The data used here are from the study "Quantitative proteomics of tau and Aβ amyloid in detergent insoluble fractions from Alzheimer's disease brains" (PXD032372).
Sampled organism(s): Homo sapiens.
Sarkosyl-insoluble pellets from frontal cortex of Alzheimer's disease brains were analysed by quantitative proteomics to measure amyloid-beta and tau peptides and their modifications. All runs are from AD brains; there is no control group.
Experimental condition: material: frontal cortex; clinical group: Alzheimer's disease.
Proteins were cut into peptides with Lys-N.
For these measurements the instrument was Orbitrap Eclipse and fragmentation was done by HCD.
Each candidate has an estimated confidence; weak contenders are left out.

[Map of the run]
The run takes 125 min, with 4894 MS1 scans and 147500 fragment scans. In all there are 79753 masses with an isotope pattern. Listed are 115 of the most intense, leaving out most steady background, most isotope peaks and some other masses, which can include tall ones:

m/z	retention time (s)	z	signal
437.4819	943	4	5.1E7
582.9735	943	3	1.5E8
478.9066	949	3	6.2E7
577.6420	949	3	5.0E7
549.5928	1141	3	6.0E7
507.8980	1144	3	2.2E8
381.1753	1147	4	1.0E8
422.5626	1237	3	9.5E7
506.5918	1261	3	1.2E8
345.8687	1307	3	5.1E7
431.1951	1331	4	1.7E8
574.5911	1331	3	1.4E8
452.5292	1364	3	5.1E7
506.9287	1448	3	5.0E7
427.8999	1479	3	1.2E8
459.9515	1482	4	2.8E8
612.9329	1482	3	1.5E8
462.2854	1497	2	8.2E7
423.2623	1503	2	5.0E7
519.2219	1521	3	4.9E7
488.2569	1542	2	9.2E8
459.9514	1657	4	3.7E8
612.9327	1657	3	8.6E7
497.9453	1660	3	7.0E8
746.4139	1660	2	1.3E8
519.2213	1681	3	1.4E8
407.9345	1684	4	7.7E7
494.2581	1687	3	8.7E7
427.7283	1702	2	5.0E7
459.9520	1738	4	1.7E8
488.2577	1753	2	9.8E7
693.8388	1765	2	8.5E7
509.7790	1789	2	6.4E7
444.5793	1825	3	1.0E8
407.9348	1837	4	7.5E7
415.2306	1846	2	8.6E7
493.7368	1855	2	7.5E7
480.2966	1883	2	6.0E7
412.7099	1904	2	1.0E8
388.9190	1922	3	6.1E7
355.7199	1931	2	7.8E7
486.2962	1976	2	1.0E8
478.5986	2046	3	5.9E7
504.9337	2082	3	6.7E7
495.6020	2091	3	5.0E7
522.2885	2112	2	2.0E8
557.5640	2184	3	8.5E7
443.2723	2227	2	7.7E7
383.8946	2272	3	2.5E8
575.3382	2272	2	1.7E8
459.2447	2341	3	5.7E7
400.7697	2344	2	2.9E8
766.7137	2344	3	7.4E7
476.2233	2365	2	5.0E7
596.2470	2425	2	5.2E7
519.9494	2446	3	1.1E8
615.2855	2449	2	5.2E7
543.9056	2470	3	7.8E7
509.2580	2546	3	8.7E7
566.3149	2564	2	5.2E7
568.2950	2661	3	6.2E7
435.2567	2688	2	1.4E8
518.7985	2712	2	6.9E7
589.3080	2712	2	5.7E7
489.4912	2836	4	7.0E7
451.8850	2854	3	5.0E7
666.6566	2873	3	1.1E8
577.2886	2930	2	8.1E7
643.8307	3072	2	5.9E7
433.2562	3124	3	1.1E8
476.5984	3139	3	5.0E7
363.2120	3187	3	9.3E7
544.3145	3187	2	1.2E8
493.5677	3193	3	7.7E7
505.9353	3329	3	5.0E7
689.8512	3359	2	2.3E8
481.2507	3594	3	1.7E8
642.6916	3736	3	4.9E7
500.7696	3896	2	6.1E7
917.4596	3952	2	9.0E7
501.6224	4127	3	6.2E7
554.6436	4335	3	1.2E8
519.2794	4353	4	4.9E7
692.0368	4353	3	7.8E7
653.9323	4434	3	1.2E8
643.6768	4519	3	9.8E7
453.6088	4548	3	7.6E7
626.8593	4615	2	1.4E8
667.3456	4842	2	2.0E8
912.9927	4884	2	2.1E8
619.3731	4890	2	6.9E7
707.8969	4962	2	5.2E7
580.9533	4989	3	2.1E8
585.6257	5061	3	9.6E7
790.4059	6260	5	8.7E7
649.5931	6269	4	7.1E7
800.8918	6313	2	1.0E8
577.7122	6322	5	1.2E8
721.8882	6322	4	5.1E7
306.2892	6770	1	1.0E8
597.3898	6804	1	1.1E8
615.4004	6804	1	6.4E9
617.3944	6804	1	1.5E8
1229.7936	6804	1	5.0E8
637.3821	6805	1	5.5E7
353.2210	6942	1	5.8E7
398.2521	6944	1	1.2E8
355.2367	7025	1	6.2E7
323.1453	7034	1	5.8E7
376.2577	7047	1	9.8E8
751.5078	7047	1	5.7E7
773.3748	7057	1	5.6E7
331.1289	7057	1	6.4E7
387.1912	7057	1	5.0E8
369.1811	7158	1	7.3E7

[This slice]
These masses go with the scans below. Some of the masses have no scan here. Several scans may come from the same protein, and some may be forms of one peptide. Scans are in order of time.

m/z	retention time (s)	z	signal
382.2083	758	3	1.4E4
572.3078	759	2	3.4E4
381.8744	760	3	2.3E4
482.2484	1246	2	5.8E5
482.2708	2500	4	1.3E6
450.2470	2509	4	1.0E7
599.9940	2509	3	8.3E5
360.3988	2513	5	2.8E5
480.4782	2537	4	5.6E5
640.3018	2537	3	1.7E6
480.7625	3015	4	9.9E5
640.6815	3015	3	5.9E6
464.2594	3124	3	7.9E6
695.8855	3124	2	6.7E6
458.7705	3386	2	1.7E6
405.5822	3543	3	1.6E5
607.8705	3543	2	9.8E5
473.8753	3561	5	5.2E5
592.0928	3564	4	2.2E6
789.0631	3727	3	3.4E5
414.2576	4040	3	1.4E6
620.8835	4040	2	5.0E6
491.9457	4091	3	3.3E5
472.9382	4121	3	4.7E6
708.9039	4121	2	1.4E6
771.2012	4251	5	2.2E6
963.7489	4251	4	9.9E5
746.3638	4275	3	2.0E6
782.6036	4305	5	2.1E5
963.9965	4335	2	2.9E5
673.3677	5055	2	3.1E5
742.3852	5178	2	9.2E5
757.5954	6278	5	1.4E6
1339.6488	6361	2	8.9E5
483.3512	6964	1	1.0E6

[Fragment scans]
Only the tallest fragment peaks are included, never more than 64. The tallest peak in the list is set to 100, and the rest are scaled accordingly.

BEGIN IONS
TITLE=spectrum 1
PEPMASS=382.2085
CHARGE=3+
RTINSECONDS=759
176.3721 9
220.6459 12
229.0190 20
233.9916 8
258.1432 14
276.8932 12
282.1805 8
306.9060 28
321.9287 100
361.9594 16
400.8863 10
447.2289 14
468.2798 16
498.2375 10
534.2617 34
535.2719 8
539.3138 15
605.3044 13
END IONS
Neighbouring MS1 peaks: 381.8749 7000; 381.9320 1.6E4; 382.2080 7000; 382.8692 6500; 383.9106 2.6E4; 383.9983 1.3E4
Best hit: KEPIAASTNRG as its M+1 isotope
Confidence: confident
Ions assigned:
258.1432,b2
282.1805,int. PIA
447.2289,y4
468.2798,b4
534.2617,y5
539.3138,b5
605.3044,y6

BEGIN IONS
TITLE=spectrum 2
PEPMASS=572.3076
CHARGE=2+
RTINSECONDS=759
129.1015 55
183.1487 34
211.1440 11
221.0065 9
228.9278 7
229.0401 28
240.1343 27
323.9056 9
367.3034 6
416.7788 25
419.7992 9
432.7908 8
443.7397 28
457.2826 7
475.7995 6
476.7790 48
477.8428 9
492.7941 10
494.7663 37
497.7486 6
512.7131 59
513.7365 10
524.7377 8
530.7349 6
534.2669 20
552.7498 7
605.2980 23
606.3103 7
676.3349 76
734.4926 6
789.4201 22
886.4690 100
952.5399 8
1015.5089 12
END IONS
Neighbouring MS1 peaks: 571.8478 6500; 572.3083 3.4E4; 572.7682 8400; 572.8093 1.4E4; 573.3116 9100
Best hit: KEPIAASTNRG
Confidence: confident
Ions assigned:
183.1487,int. PI-28
211.1440,int. PI
240.1343,b2-18
443.7397,y9(2+)
534.2669,y5
605.2980,y6
676.3349,y7
789.4201,y8
886.4690,y9
1015.5089,y10

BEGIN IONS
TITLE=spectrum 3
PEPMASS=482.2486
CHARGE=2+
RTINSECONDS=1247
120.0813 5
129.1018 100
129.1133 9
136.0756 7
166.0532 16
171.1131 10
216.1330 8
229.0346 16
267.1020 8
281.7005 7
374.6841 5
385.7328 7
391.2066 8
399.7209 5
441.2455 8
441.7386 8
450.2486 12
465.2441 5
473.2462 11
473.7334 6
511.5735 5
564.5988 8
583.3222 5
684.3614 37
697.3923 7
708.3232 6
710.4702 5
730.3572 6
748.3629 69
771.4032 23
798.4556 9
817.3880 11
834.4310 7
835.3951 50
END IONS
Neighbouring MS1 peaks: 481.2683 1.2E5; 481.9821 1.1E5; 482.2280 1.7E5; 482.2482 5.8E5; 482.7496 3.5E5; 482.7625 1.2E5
Best hit: KSPREVTM[Oxidation]
Confidence: confident
Ions assigned:
129.1133,immonium R
166.0532,y1
216.1330,b2
267.1020,y2
374.6841,y6(2+)
391.2066,b7-17(2+)
399.7209,b7(2+)
450.2486,p-64(2+)
473.2462,p-18(2+)
473.7334,p-17(2+)
684.3614,y6-64
697.3923,b6
730.3572,y6-18
748.3629,y6
798.4556,b7
817.3880,y7-18
835.3951,y7

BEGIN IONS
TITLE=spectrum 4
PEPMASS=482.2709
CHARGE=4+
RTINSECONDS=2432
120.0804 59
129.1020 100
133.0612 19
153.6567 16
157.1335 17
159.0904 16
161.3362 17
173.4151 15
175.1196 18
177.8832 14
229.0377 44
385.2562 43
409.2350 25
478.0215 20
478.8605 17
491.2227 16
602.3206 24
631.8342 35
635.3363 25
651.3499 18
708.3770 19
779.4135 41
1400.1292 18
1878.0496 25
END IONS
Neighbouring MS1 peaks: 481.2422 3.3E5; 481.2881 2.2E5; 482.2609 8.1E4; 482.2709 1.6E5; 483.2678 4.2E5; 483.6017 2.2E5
Best hit: KKHQALQAEIAGHEPRI
Confidence: probable
Ions assigned:
129.1020,b2(2+)
385.2562,y3
409.2350,b7-17(2+)
651.3499,y5
708.3770,y6
779.4135,y7

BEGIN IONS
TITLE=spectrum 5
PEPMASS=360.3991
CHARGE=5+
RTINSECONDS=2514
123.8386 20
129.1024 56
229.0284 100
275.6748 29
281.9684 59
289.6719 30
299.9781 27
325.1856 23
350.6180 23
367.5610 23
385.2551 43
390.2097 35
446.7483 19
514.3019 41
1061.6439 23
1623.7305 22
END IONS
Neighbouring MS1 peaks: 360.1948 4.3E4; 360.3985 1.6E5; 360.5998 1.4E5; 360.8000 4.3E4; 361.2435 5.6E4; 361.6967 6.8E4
Best hit: KHQALQAEIAGHEPRI
Confidence: probable
Ions assigned:
289.6719,b5(2+)
385.2551,y3
390.2097,y7(2+)
446.7483,y8(2+)
514.3019,y4

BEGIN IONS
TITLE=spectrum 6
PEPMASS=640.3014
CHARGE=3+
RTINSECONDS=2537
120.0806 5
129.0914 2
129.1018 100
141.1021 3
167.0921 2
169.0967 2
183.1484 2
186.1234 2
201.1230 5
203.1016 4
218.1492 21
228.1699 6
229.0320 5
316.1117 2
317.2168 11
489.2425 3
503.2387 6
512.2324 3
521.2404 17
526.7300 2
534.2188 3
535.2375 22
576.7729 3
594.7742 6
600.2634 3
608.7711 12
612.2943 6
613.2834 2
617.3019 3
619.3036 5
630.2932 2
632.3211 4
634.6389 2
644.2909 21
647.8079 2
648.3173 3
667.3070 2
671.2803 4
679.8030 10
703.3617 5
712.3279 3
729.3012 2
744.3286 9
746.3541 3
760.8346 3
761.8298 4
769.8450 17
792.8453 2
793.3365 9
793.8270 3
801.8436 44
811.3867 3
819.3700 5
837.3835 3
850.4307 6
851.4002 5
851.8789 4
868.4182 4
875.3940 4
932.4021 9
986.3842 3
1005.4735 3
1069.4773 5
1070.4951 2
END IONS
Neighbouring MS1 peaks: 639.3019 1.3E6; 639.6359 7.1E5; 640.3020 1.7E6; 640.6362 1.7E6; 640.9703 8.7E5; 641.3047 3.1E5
Best hit: KGNAM[Oxidation]VEEGHFAAEDVKA
Confidence: confident
Ions assigned:
120.0806,immonium F
169.0967,b2-17
186.1234,b2
201.1230,y2-17
218.1492,y2
228.1699,int. VK
316.1117,int. EEG
317.2168,y3
526.7300,b10-17(2+)
535.2375,b10(2+)
600.2634,b11-17(2+)
608.7711,b11(2+)
617.3019,b6
632.3211,y6
644.2909,b12(2+)
679.8030,b13(2+)
703.3617,y7
744.3286,b14(2+)
746.3541,b7
792.8453,b15-18(2+)
793.3365,b15-17(2+)
801.8436,b15(2+)
811.3867,b8-64
850.4307,y8
868.4182,b9-64
875.3940,b8
932.4021,b9
1005.4735,b10-64
1069.4773,b10

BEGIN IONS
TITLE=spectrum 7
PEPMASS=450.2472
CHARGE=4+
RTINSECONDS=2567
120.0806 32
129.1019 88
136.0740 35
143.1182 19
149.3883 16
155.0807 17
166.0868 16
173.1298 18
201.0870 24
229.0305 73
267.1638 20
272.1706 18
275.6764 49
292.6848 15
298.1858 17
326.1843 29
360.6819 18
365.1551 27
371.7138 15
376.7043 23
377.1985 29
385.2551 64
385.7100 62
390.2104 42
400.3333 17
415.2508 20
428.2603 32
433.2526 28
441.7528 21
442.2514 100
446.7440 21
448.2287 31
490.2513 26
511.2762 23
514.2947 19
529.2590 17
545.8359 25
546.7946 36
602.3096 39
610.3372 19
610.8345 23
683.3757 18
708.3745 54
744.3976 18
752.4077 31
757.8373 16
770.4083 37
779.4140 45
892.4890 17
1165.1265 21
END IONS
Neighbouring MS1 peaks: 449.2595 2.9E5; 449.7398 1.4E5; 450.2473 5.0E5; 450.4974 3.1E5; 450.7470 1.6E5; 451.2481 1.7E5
Same neutral mass as scan 5, at another charge. Recurring here: that scan's y3, y4 and y7(2+).
Best hit: KHQALQAEIAGHEPRI
Confidence: confident
Ions assigned:
326.1843,y5(2+)
377.1985,b3-17
385.2551,y3
390.2104,y7(2+)
448.2287,b4-17
511.2762,y9(2+)
514.2947,y4
546.7946,y10(2+)
602.3096,y11-17(2+)
610.8345,y11(2+)
708.3745,y6
779.4140,y7
892.4890,y8

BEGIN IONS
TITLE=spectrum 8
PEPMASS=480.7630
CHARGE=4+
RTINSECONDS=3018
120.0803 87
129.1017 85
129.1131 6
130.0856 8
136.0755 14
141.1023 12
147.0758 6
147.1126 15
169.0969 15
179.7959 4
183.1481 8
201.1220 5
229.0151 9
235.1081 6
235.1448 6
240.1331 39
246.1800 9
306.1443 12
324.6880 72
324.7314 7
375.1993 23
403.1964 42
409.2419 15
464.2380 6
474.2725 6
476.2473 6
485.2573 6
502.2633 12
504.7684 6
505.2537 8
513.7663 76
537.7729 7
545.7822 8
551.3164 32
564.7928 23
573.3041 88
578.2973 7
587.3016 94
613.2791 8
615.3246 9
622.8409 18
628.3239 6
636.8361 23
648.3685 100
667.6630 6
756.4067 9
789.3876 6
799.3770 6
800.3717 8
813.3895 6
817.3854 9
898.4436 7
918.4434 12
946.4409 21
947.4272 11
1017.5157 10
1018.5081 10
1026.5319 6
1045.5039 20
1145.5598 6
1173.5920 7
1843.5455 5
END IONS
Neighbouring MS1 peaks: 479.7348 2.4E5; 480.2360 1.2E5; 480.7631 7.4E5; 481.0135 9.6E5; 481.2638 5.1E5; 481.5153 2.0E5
Best hit: KVEVNDRQGFVPAAYVK
Confidence: confident
Ions assigned:
120.0803,immonium F
129.1017,y1-18
129.1131,immonium R
130.0856,y1-17
136.0755,immonium Y
141.1023,int. PA-28
147.1126,y1
169.0969,int. PA
235.1081,int. AY
240.1331,int. PAA
246.1800,y2
306.1443,int. AAY
324.6880,y6(2+)
403.1964,int. PAAY
409.2419,y3
476.2473,b8-18(2+)
485.2573,b8(2+)
502.2633,int. PAAYV
505.2537,b9-17(2+)
513.7663,b9(2+)
551.3164,y5
578.2973,b10-18(2+)
587.3016,b10(2+)
628.3239,b11-17(2+)
636.8361,b11(2+)
648.3685,y6
1026.5319,b9
1173.5920,b10

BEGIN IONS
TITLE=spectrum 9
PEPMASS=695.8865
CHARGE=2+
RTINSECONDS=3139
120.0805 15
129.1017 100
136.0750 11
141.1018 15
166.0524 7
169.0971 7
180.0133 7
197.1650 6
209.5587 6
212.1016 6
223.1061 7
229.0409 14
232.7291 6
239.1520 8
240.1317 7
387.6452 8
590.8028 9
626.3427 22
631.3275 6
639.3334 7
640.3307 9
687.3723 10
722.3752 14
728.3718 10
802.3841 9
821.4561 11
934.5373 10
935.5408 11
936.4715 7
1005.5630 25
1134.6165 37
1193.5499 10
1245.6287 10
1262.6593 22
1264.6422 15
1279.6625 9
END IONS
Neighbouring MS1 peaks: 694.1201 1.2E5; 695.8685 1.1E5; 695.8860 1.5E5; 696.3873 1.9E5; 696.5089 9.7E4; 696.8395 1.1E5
Best hit: KQEALVARYEAL
Confidence: confident
Ions assigned:
136.0750,immonium Y
239.1520,b2-18
240.1317,b2-17
687.3723,p-17(2+)
722.3752,y6
821.4561,y7
934.5373,y8
935.5408,y8 M+1
1005.5630,y9
1134.6165,y10
1245.6287,y11-17
1262.6593,y11

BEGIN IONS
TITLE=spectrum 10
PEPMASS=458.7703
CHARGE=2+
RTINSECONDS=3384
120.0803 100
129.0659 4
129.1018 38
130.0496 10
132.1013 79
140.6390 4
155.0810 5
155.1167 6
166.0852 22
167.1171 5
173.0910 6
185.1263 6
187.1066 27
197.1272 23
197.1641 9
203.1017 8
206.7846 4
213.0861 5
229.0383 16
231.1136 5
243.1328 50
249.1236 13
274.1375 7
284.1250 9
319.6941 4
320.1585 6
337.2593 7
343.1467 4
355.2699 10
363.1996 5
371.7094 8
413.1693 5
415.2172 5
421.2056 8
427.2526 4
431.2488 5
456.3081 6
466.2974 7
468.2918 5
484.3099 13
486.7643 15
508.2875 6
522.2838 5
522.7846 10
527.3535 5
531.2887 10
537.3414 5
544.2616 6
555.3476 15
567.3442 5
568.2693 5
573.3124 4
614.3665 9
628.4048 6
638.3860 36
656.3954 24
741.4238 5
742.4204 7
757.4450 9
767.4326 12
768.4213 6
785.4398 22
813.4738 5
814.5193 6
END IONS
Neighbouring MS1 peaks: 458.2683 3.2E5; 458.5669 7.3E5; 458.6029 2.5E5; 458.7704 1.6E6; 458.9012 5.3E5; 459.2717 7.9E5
Best hit: KLLEATEL
Confidence: probable
Ions assigned:
132.1013,y1
243.1328,y2-18
319.6941,b6-18(2+)
337.2593,b3-18
355.2699,b3
415.2172,y4-18
427.2526,int. LLEA
466.2974,b4-18
484.3099,b4
527.3535,a5
537.3414,b5-18
544.2616,y5-18
555.3476,b5
628.4048,a6
638.3860,b6-18
656.3954,b6
757.4450,a7
767.4326,b7-18
785.4398,b7

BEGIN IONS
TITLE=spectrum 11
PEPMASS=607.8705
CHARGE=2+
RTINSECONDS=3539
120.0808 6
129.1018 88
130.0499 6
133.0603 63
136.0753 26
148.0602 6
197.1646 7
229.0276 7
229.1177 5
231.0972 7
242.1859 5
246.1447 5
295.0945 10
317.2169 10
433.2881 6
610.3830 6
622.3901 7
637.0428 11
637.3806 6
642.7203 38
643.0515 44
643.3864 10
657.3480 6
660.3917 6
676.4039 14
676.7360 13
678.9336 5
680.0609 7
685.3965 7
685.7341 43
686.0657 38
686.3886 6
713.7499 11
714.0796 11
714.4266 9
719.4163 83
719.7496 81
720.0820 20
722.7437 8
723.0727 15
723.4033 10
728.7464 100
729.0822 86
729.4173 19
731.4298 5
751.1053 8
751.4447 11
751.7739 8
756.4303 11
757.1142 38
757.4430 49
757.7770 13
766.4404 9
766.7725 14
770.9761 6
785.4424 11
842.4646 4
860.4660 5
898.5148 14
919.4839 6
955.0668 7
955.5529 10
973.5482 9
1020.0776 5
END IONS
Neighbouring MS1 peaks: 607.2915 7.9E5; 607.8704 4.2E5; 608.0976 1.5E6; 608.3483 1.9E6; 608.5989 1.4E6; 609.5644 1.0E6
Best hit: KLLEATELKGI
Confidence: probable
Ions assigned:
242.1859,b2
317.2169,y3
660.3917,y6
731.4298,y7
757.4430,a7
785.4424,b7
842.4646,y8-18
860.4660,y8
898.5148,b8
955.5529,y9-18
973.5482,y9

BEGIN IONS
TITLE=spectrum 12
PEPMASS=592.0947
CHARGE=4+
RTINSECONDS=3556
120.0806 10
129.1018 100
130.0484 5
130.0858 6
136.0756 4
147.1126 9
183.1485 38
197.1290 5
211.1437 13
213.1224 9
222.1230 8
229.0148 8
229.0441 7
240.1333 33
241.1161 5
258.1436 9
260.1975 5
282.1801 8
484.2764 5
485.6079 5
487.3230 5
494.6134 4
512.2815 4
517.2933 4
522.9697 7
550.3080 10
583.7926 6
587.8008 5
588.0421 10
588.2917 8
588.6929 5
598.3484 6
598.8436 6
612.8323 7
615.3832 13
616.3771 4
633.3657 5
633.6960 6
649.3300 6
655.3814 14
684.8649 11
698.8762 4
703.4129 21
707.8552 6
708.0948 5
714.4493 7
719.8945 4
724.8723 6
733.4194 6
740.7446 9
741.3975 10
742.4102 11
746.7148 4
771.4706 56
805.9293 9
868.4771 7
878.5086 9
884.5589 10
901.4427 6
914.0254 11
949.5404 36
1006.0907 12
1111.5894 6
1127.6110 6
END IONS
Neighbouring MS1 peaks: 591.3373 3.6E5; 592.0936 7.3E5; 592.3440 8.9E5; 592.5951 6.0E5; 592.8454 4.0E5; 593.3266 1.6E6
Best hit: KEPIAASTNRGKDLIGVQNLLK
Confidence: confident
Ions assigned:
129.1018,y1-18
130.0858,y1-17
147.1126,y1
183.1485,int. PI-28
211.1437,int. PI
240.1333,b2-18
241.1161,b2-17
258.1436,b2
260.1975,y2
282.1801,int. PIA
487.3230,y4
494.6134,b14(3+)
598.3484,y5-17
615.3832,y5
633.3657,y18(3+)
633.6960,y18(3+) M+1
684.8649,b13(2+)
703.4129,y20(3+)
714.4493,y6
741.3975,b14(2+)
771.4706,y7
878.5086,y16(2+)
884.5589,y8
914.0254,y17(2+)
949.5404,y18(2+)
1006.0907,y19(2+)

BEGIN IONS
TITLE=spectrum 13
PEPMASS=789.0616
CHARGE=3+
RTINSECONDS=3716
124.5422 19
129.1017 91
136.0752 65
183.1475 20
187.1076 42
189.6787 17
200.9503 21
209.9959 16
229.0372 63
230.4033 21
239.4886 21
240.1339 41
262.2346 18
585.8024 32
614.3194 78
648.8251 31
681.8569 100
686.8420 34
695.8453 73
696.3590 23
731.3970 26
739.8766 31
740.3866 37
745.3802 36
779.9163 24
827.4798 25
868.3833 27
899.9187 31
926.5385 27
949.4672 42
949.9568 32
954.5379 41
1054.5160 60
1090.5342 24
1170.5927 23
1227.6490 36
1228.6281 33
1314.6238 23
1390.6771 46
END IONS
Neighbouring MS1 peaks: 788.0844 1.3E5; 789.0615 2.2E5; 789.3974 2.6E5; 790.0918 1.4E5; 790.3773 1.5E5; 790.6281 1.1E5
Best hit: KEPIVGSTDYGKDEDSAEALLK
Confidence: possible
Ions assigned:
129.1017,y1-18
136.0752,immonium Y
240.1339,b2-18
686.8420,b13-18(2+)
695.8453,b13(2+)
899.9187,y17(2+)
949.4672,y18(2+)
1054.5160,y20(2+)
1090.5342,b10
1390.6771,b13

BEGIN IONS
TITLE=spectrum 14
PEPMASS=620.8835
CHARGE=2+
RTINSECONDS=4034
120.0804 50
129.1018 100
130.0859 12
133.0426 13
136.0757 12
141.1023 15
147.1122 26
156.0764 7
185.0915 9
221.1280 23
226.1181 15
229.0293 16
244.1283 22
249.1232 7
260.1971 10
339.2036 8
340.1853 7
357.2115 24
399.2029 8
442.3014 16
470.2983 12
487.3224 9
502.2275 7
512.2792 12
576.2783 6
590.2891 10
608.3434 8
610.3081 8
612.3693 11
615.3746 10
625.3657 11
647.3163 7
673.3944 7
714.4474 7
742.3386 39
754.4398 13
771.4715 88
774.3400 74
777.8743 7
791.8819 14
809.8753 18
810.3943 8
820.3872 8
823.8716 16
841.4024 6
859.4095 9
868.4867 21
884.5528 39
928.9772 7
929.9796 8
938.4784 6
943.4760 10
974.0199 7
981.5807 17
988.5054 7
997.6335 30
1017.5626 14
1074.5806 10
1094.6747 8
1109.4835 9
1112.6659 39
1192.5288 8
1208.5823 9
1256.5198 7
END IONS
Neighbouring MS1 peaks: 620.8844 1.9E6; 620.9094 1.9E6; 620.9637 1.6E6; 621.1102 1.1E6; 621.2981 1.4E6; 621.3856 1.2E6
Compared with scan 12, this peptide measures about 1124.60 Da lighter. Shared peaks include that scan's y1, y2, y4, y5, y6, y7 and y8.
Best hit: KDLIGVQNLLK
Confidence: confident
Ions assigned:
129.1018,y1-18
130.0859,y1-17
147.1122,y1
226.1181,b2-18
244.1283,b2
260.1971,y2
339.2036,b3-18
340.1853,b3-17
357.2115,b3
442.3014,a4
470.2983,b4
487.3224,y4
612.3693,p-17(2+)
615.3746,y5
714.4474,y6
754.4398,b7
771.4715,y7
868.4867,b8
884.5528,y8
981.5807,b9
997.6335,y9
1112.6659,y10

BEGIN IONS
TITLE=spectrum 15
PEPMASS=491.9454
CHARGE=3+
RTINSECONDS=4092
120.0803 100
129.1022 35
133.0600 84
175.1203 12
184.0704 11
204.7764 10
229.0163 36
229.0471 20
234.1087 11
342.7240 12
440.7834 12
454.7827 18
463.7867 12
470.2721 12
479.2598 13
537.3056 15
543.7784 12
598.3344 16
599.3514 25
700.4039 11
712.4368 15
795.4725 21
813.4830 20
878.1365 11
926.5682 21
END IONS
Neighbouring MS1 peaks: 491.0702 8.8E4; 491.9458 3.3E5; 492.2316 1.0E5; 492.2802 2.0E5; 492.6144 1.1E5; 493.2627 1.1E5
Best hit: KKGD[Carbamidomethyl]ILTLLNSTN
Confidence: unlikely
Lower-ranked matches: KK[Carbamidomethyl]GDILTLLNSTN (unlikely); [Carbamidomethyl]-KKGDILTLLNSTN (unlikely)
Ions assigned (first sequence):
129.1022,b2(2+)
133.0600,y1
234.1087,y2
454.7827,b8-18(2+)
463.7867,b8(2+)
599.3514,b5
712.4368,b6
795.4725,b7-18
813.4830,b7
926.5682,b8

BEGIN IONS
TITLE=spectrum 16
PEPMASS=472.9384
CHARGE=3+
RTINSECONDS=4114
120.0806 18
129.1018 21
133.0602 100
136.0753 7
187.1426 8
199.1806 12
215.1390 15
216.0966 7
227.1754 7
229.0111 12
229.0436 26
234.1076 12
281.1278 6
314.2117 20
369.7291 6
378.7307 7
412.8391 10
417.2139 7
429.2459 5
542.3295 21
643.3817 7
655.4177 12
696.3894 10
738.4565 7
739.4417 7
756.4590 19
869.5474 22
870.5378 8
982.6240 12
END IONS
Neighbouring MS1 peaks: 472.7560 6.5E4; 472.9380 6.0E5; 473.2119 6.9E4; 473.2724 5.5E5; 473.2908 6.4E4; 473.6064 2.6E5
Best hit: KKGDILTLLNSTN
Confidence: confident
Ions assigned:
129.1018,b2(2+)
133.0602,y1
187.1426,int. LT-28
199.1806,int. IL-28
215.1390,int. LT
216.0966,y2-18
227.1754,int. IL
234.1076,y2
369.7291,b7-18(2+)
378.7307,b7(2+)
429.2459,b4
542.3295,b5
655.4177,b6
738.4565,b7-18
739.4417,b7-17
756.4590,b7
869.5474,b8
982.6240,b9

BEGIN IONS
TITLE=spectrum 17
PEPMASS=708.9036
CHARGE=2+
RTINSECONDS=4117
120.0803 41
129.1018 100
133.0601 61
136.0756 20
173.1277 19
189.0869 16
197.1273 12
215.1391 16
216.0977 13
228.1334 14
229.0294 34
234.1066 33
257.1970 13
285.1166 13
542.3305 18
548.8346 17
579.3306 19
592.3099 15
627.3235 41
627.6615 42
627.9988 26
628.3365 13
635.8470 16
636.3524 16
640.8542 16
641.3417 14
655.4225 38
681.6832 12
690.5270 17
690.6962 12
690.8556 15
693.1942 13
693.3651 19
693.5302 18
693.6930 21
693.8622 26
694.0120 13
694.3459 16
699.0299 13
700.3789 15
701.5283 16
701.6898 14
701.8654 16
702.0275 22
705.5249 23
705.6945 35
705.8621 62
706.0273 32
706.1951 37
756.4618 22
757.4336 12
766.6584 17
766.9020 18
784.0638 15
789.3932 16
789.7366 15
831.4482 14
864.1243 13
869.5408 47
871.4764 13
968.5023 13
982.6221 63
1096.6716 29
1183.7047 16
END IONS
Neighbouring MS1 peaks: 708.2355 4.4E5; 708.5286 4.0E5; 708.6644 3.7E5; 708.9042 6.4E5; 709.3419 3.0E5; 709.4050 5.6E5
Same neutral mass as scan 16, at another charge and at about the same time. Recurring here: that scan's b5, b6, b7, b8, b9, y1 and y2.
Best hit: KKGDILTLLNSTN
Confidence: confident
Ions assigned:
133.0601,y1
216.0977,y2-18
234.1066,y2
257.1970,b2
542.3305,b5
548.8346,b10(2+)
635.8470,y12-18(2+)
636.3524,y12-17(2+)
655.4225,b6
756.4618,b7
869.5408,b8
982.6221,b9
1096.6716,b10
1183.7047,b11

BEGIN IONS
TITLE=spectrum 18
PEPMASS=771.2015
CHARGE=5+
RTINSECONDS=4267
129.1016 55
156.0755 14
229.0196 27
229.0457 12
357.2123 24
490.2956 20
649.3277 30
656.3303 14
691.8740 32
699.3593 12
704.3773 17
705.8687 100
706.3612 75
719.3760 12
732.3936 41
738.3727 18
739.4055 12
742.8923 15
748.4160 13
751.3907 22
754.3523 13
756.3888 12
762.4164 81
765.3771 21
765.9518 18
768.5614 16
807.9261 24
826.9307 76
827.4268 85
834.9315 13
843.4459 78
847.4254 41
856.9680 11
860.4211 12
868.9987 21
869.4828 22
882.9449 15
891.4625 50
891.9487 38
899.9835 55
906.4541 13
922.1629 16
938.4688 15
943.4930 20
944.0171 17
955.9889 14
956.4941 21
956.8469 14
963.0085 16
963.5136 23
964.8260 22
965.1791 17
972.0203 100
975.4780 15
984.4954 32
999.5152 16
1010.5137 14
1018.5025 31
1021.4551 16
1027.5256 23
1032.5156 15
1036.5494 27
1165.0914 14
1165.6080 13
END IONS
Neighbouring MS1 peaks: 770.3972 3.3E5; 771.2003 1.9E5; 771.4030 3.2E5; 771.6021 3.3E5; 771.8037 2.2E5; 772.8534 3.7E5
Best hit: KLDPAQSASRENLLEEQGSIALRQEQIDNQTRIT
Confidence: confident
Ions assigned:
357.2123,b3
490.2956,y4
649.3277,b12(2+)
656.3303,b18(3+)
705.8687,b13(2+)
732.3936,y6
751.3907,y12(2+)
762.4164,b14(2+)
807.9261,y13(2+)
826.9307,b15(2+)
827.4268,b15(2+) M+1
834.9315,y14-17(2+)
843.4459,y14(2+)
847.4254,y7
882.9449,b16-17(2+)
891.4625,b16(2+)
899.9835,y15(2+)
922.1629,b25(3+)
943.4930,y16(2+)
963.0085,y17-18(2+)
963.5136,y17-17(2+)
964.8260,b26(3+)
972.0203,y17(2+)
975.4780,b18-17(2+)
1018.5025,b19-18(2+)
1027.5256,b19(2+)
1036.5494,b10-18
1165.0914,y20(2+)
1165.6080,b11-18

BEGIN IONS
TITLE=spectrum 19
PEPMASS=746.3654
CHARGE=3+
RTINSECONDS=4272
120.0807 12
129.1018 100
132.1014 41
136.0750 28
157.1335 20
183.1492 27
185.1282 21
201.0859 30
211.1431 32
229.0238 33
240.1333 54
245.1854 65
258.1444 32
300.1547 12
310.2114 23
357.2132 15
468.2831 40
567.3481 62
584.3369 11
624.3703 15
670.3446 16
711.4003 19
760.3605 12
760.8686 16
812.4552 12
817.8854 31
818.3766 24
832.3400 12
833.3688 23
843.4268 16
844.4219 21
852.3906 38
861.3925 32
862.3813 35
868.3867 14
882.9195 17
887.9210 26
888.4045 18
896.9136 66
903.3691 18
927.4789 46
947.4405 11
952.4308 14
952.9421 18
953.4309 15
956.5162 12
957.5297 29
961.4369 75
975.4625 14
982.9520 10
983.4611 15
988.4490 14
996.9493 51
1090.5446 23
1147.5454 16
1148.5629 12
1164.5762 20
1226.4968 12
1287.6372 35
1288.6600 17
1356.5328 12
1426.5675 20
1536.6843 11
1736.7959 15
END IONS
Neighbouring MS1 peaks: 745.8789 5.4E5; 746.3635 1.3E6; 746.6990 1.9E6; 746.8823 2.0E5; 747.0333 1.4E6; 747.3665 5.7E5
Best hit: KEPIVGSTDYGKDEDSAEALL
Confidence: confident
Ions assigned:
132.1014,y1
136.0750,immonium Y
157.1335,int. AL-28
183.1492,int. PI-28
185.1282,int. AL
201.0859,int. AE
211.1431,int. PI
240.1333,b2-18
245.1854,y2
258.1444,b2
310.2114,int. PIV
357.2132,int. IVGS
468.2831,b4
567.3481,b5
624.3703,b6
711.4003,b7
760.3605,b14(2+)
760.8686,b14(2+) M+1
812.4552,b8
817.8854,b15(2+)
852.3906,b16-18(2+)
861.3925,b16(2+)
887.9210,b17-18(2+)
888.4045,b17-17(2+)
896.9136,b17(2+)
927.4789,b9
952.4308,b18-18(2+)
961.4369,b18(2+)
988.4490,b19-17(2+)
996.9493,b19(2+)
1090.5446,b10
1147.5454,b11

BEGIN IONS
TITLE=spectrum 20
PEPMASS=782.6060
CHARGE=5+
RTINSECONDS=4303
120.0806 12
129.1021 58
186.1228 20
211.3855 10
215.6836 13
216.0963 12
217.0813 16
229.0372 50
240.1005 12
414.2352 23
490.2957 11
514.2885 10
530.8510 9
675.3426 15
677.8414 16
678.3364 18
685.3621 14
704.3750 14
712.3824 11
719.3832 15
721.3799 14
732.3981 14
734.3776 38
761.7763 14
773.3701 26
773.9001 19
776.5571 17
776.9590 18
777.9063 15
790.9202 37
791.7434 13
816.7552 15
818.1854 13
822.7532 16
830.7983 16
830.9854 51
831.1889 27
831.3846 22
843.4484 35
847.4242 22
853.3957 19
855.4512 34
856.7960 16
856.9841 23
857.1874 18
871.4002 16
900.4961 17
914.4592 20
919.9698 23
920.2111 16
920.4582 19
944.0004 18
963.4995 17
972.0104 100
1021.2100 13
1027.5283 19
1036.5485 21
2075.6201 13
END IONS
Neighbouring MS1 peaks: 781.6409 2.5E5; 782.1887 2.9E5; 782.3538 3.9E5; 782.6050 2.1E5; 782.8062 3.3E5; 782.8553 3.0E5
Best hit: KLD[Carbamidomethyl]PAQSASRENLLEEQGSIALRQEQIDNQTRIT
Confidence: unlikely
Lower-ranked matches: K[Carbamidomethyl]LDPAQSASRENLLEEQGSIALRQEQIDNQTRIT (unlikely); [Carbamidomethyl]-KLDPAQSASRENLLEEQGSIALRQEQIDNQTRIT (unlikely)
Ions assigned (first sequence):
186.1228,y3-18(2+)
414.2352,b3
490.2957,y4
675.3426,b18(3+)
677.8414,b12(2+)
732.3981,y6
734.3776,b13(2+)
790.9202,b14(2+)
843.4484,y14(2+)
847.4242,y7
855.4512,b15(2+)
919.9698,b16(2+)
963.4995,y17-17(2+)
972.0104,y17(2+)
1027.5283,y18-17(2+)

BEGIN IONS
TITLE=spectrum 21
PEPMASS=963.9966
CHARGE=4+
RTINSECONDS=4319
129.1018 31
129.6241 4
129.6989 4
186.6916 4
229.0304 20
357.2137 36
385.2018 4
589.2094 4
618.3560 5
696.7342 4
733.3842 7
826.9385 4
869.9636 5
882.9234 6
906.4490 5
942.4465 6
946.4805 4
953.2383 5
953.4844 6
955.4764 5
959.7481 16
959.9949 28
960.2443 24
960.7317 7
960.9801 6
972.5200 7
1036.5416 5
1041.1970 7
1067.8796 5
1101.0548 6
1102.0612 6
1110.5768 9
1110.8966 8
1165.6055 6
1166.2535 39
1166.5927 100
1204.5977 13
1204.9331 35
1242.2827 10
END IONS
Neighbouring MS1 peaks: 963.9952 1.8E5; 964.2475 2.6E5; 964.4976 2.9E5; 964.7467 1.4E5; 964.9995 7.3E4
Against scan 18, the neutral mass is about 0.99 Da heavier. Recurring here: that scan's b3 and b15(2+). Shifted by that mass, divided by the ion's charge: that scan's y6 to 733.3842, y17(2+) to 972.5200, y20(2+) to 1165.6055.
Best hit: KLDPAQSASRENLLEEQGSIALRQEQIDN[Deamidated]QTRIT
Confidence: probable
Ions assigned:
357.2137,b3
618.3560,y5
733.3842,y6
826.9385,b15(2+)
946.4805,b17-18(2+)
955.4764,b17(2+)
959.7481,p-17(4+)
959.9949,p-17(4+) M+1
960.2443,p-17(4+) M+2
972.5200,y17(2+)
1036.5416,y18(2+)
1101.0548,y19(2+)
1110.5768,b21-18(2+)
1165.6055,y20(2+)
1166.2535,y31(3+)
1166.5927,b11-17
1204.5977,y32(3+)
1204.9331,y32(3+) M+1
1242.2827,y33(3+)

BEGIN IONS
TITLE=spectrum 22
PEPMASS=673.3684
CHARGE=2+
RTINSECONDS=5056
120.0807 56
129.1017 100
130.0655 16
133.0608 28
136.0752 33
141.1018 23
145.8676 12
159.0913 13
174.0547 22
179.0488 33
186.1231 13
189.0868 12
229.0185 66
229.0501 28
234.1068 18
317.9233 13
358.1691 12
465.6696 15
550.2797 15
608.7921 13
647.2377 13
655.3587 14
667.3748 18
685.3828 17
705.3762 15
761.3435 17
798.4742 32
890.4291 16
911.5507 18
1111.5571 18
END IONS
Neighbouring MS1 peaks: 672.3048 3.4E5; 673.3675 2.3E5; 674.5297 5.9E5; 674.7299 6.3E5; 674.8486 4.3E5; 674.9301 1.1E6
Relative to scan 17, this peptide measures about 71.07 Da lighter. Recurring here: scan 17's y1 and y2. Moved by the same mass: scan 17's b2 to 186.1231 (b1 here), b7 to 685.3828 (b6 here), b8 to 798.4742 (b7 here), b9 to 911.5507 (b8 here).
Best hit: [Carbamidomethyl]-KGDILTLLNSTN
Confidence: possible
Lower-ranked matches: KGD[Carbamidomethyl]ILTLLNSTN (unlikely); K[Carbamidomethyl]GDILTLLNSTN (unlikely)
Ions assigned (first sequence):
133.0608,y1
186.1231,b1
234.1068,y2
358.1691,b3
667.3748,b6-18
685.3828,b6
798.4742,b7
911.5507,b8

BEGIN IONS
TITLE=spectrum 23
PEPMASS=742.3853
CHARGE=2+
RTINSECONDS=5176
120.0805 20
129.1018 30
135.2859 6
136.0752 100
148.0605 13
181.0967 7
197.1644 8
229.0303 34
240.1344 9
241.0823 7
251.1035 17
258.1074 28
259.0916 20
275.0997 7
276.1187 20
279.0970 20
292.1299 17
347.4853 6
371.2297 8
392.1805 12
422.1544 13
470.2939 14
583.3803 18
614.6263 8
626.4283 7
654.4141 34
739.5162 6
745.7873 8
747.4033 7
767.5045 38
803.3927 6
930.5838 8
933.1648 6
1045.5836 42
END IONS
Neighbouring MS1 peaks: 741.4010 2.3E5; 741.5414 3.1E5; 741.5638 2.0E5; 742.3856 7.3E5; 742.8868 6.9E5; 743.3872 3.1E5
Best hit: KELVLALYDYQE
Confidence: confident
Ions assigned:
136.0752,immonium Y
148.0605,y1
240.1344,b2-18
251.1035,int. YD-28
258.1074,y2-18
259.0916,y2-17
276.1187,y2
279.0970,int. YD
292.1299,int. YQ
371.2297,b3
392.1805,int. LYD
422.1544,y3-17
470.2939,b4
583.3803,b5
654.4141,b6
767.5045,b7
930.5838,b8
1045.5836,b9

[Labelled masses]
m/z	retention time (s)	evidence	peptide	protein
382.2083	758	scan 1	KEPIAASTNRG as its M+1 isotope	SPTAN1
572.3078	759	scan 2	KEPIAASTNRG	SPTAN1
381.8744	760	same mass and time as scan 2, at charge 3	KEPIAASTNRG	SPTAN1
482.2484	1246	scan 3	KSPREVTM[Oxidation]	SPTAN1
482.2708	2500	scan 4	KKHQALQAEIAGHEPRI	SPTAN1
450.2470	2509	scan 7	KHQALQAEIAGHEPRI	SPTAN1
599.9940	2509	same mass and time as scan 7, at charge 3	KHQALQAEIAGHEPRI	SPTAN1
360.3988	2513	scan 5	KHQALQAEIAGHEPRI	SPTAN1
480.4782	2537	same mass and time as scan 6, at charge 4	KGNAM[Oxidation]VEEGHFAAEDVKA	SPTAN1
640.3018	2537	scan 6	KGNAM[Oxidation]VEEGHFAAEDVKA	SPTAN1
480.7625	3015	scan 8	KVEVNDRQGFVPAAYVK	SPTAN1
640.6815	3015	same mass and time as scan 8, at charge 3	KVEVNDRQGFVPAAYVK	SPTAN1
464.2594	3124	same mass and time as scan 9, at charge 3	KQEALVARYEAL	SPTAN1
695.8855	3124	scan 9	KQEALVARYEAL	SPTAN1
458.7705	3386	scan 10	KLLEATEL	SPTAN1
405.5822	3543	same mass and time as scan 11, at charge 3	KLLEATELKGI	SPTAN1
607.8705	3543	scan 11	KLLEATELKGI	SPTAN1
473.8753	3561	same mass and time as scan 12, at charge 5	KEPIAASTNRGKDLIGVQNLLK	SPTAN1
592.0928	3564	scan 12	KEPIAASTNRGKDLIGVQNLLK	SPTAN1
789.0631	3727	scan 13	KEPIVGSTDYGKDEDSAEALLK (uncertain)	SPTAN1, if the peptide is right
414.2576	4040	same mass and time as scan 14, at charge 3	KDLIGVQNLLK	SPTAN1
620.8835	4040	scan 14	KDLIGVQNLLK	SPTAN1
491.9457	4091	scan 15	KKGD[Carbamidomethyl]ILTLLNSTN (only a guess)	SPTAN1, if the peptide is right
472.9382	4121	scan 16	KKGDILTLLNSTN	SPTAN1
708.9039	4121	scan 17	KKGDILTLLNSTN	SPTAN1
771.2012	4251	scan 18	KLDPAQSASRENLLEEQGSIALRQEQIDNQTRIT	SPTAN1
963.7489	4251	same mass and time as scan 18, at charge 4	KLDPAQSASRENLLEEQGSIALRQEQIDNQTRIT	SPTAN1
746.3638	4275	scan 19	KEPIVGSTDYGKDEDSAEALL	SPTAN1
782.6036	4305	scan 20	KLD[Carbamidomethyl]PAQSASRENLLEEQGSIALRQEQIDNQTRIT (only a guess)	SPTAN1, if the peptide is right
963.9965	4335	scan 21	KLDPAQSASRENLLEEQGSIALRQEQIDN[Deamidated]QTRIT	SPTAN1
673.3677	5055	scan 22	[Carbamidomethyl]-KGDILTLLNSTN (site uncertain)	SPTAN1
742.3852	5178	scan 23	KELVLALYDYQE	SPTAN1
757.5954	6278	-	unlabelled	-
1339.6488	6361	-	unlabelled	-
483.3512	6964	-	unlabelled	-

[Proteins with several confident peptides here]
- Scans 1, 2, 3, 4, 5, 6, 7, 8, 9, 10, 11, 12, 14, 16, 17, 18, 19, 21, 22 and 23: 16 peptides of Spectrin alpha chain, non-erythrocytic 1 (SPTAN1, Q13813). These scans cover residues 662-672, 758-769, 803-840, 846-863, 909-929, 969-1001 and 1006-1056 of its 2472 residues. Scans 13, 15 and 20 may belong here too.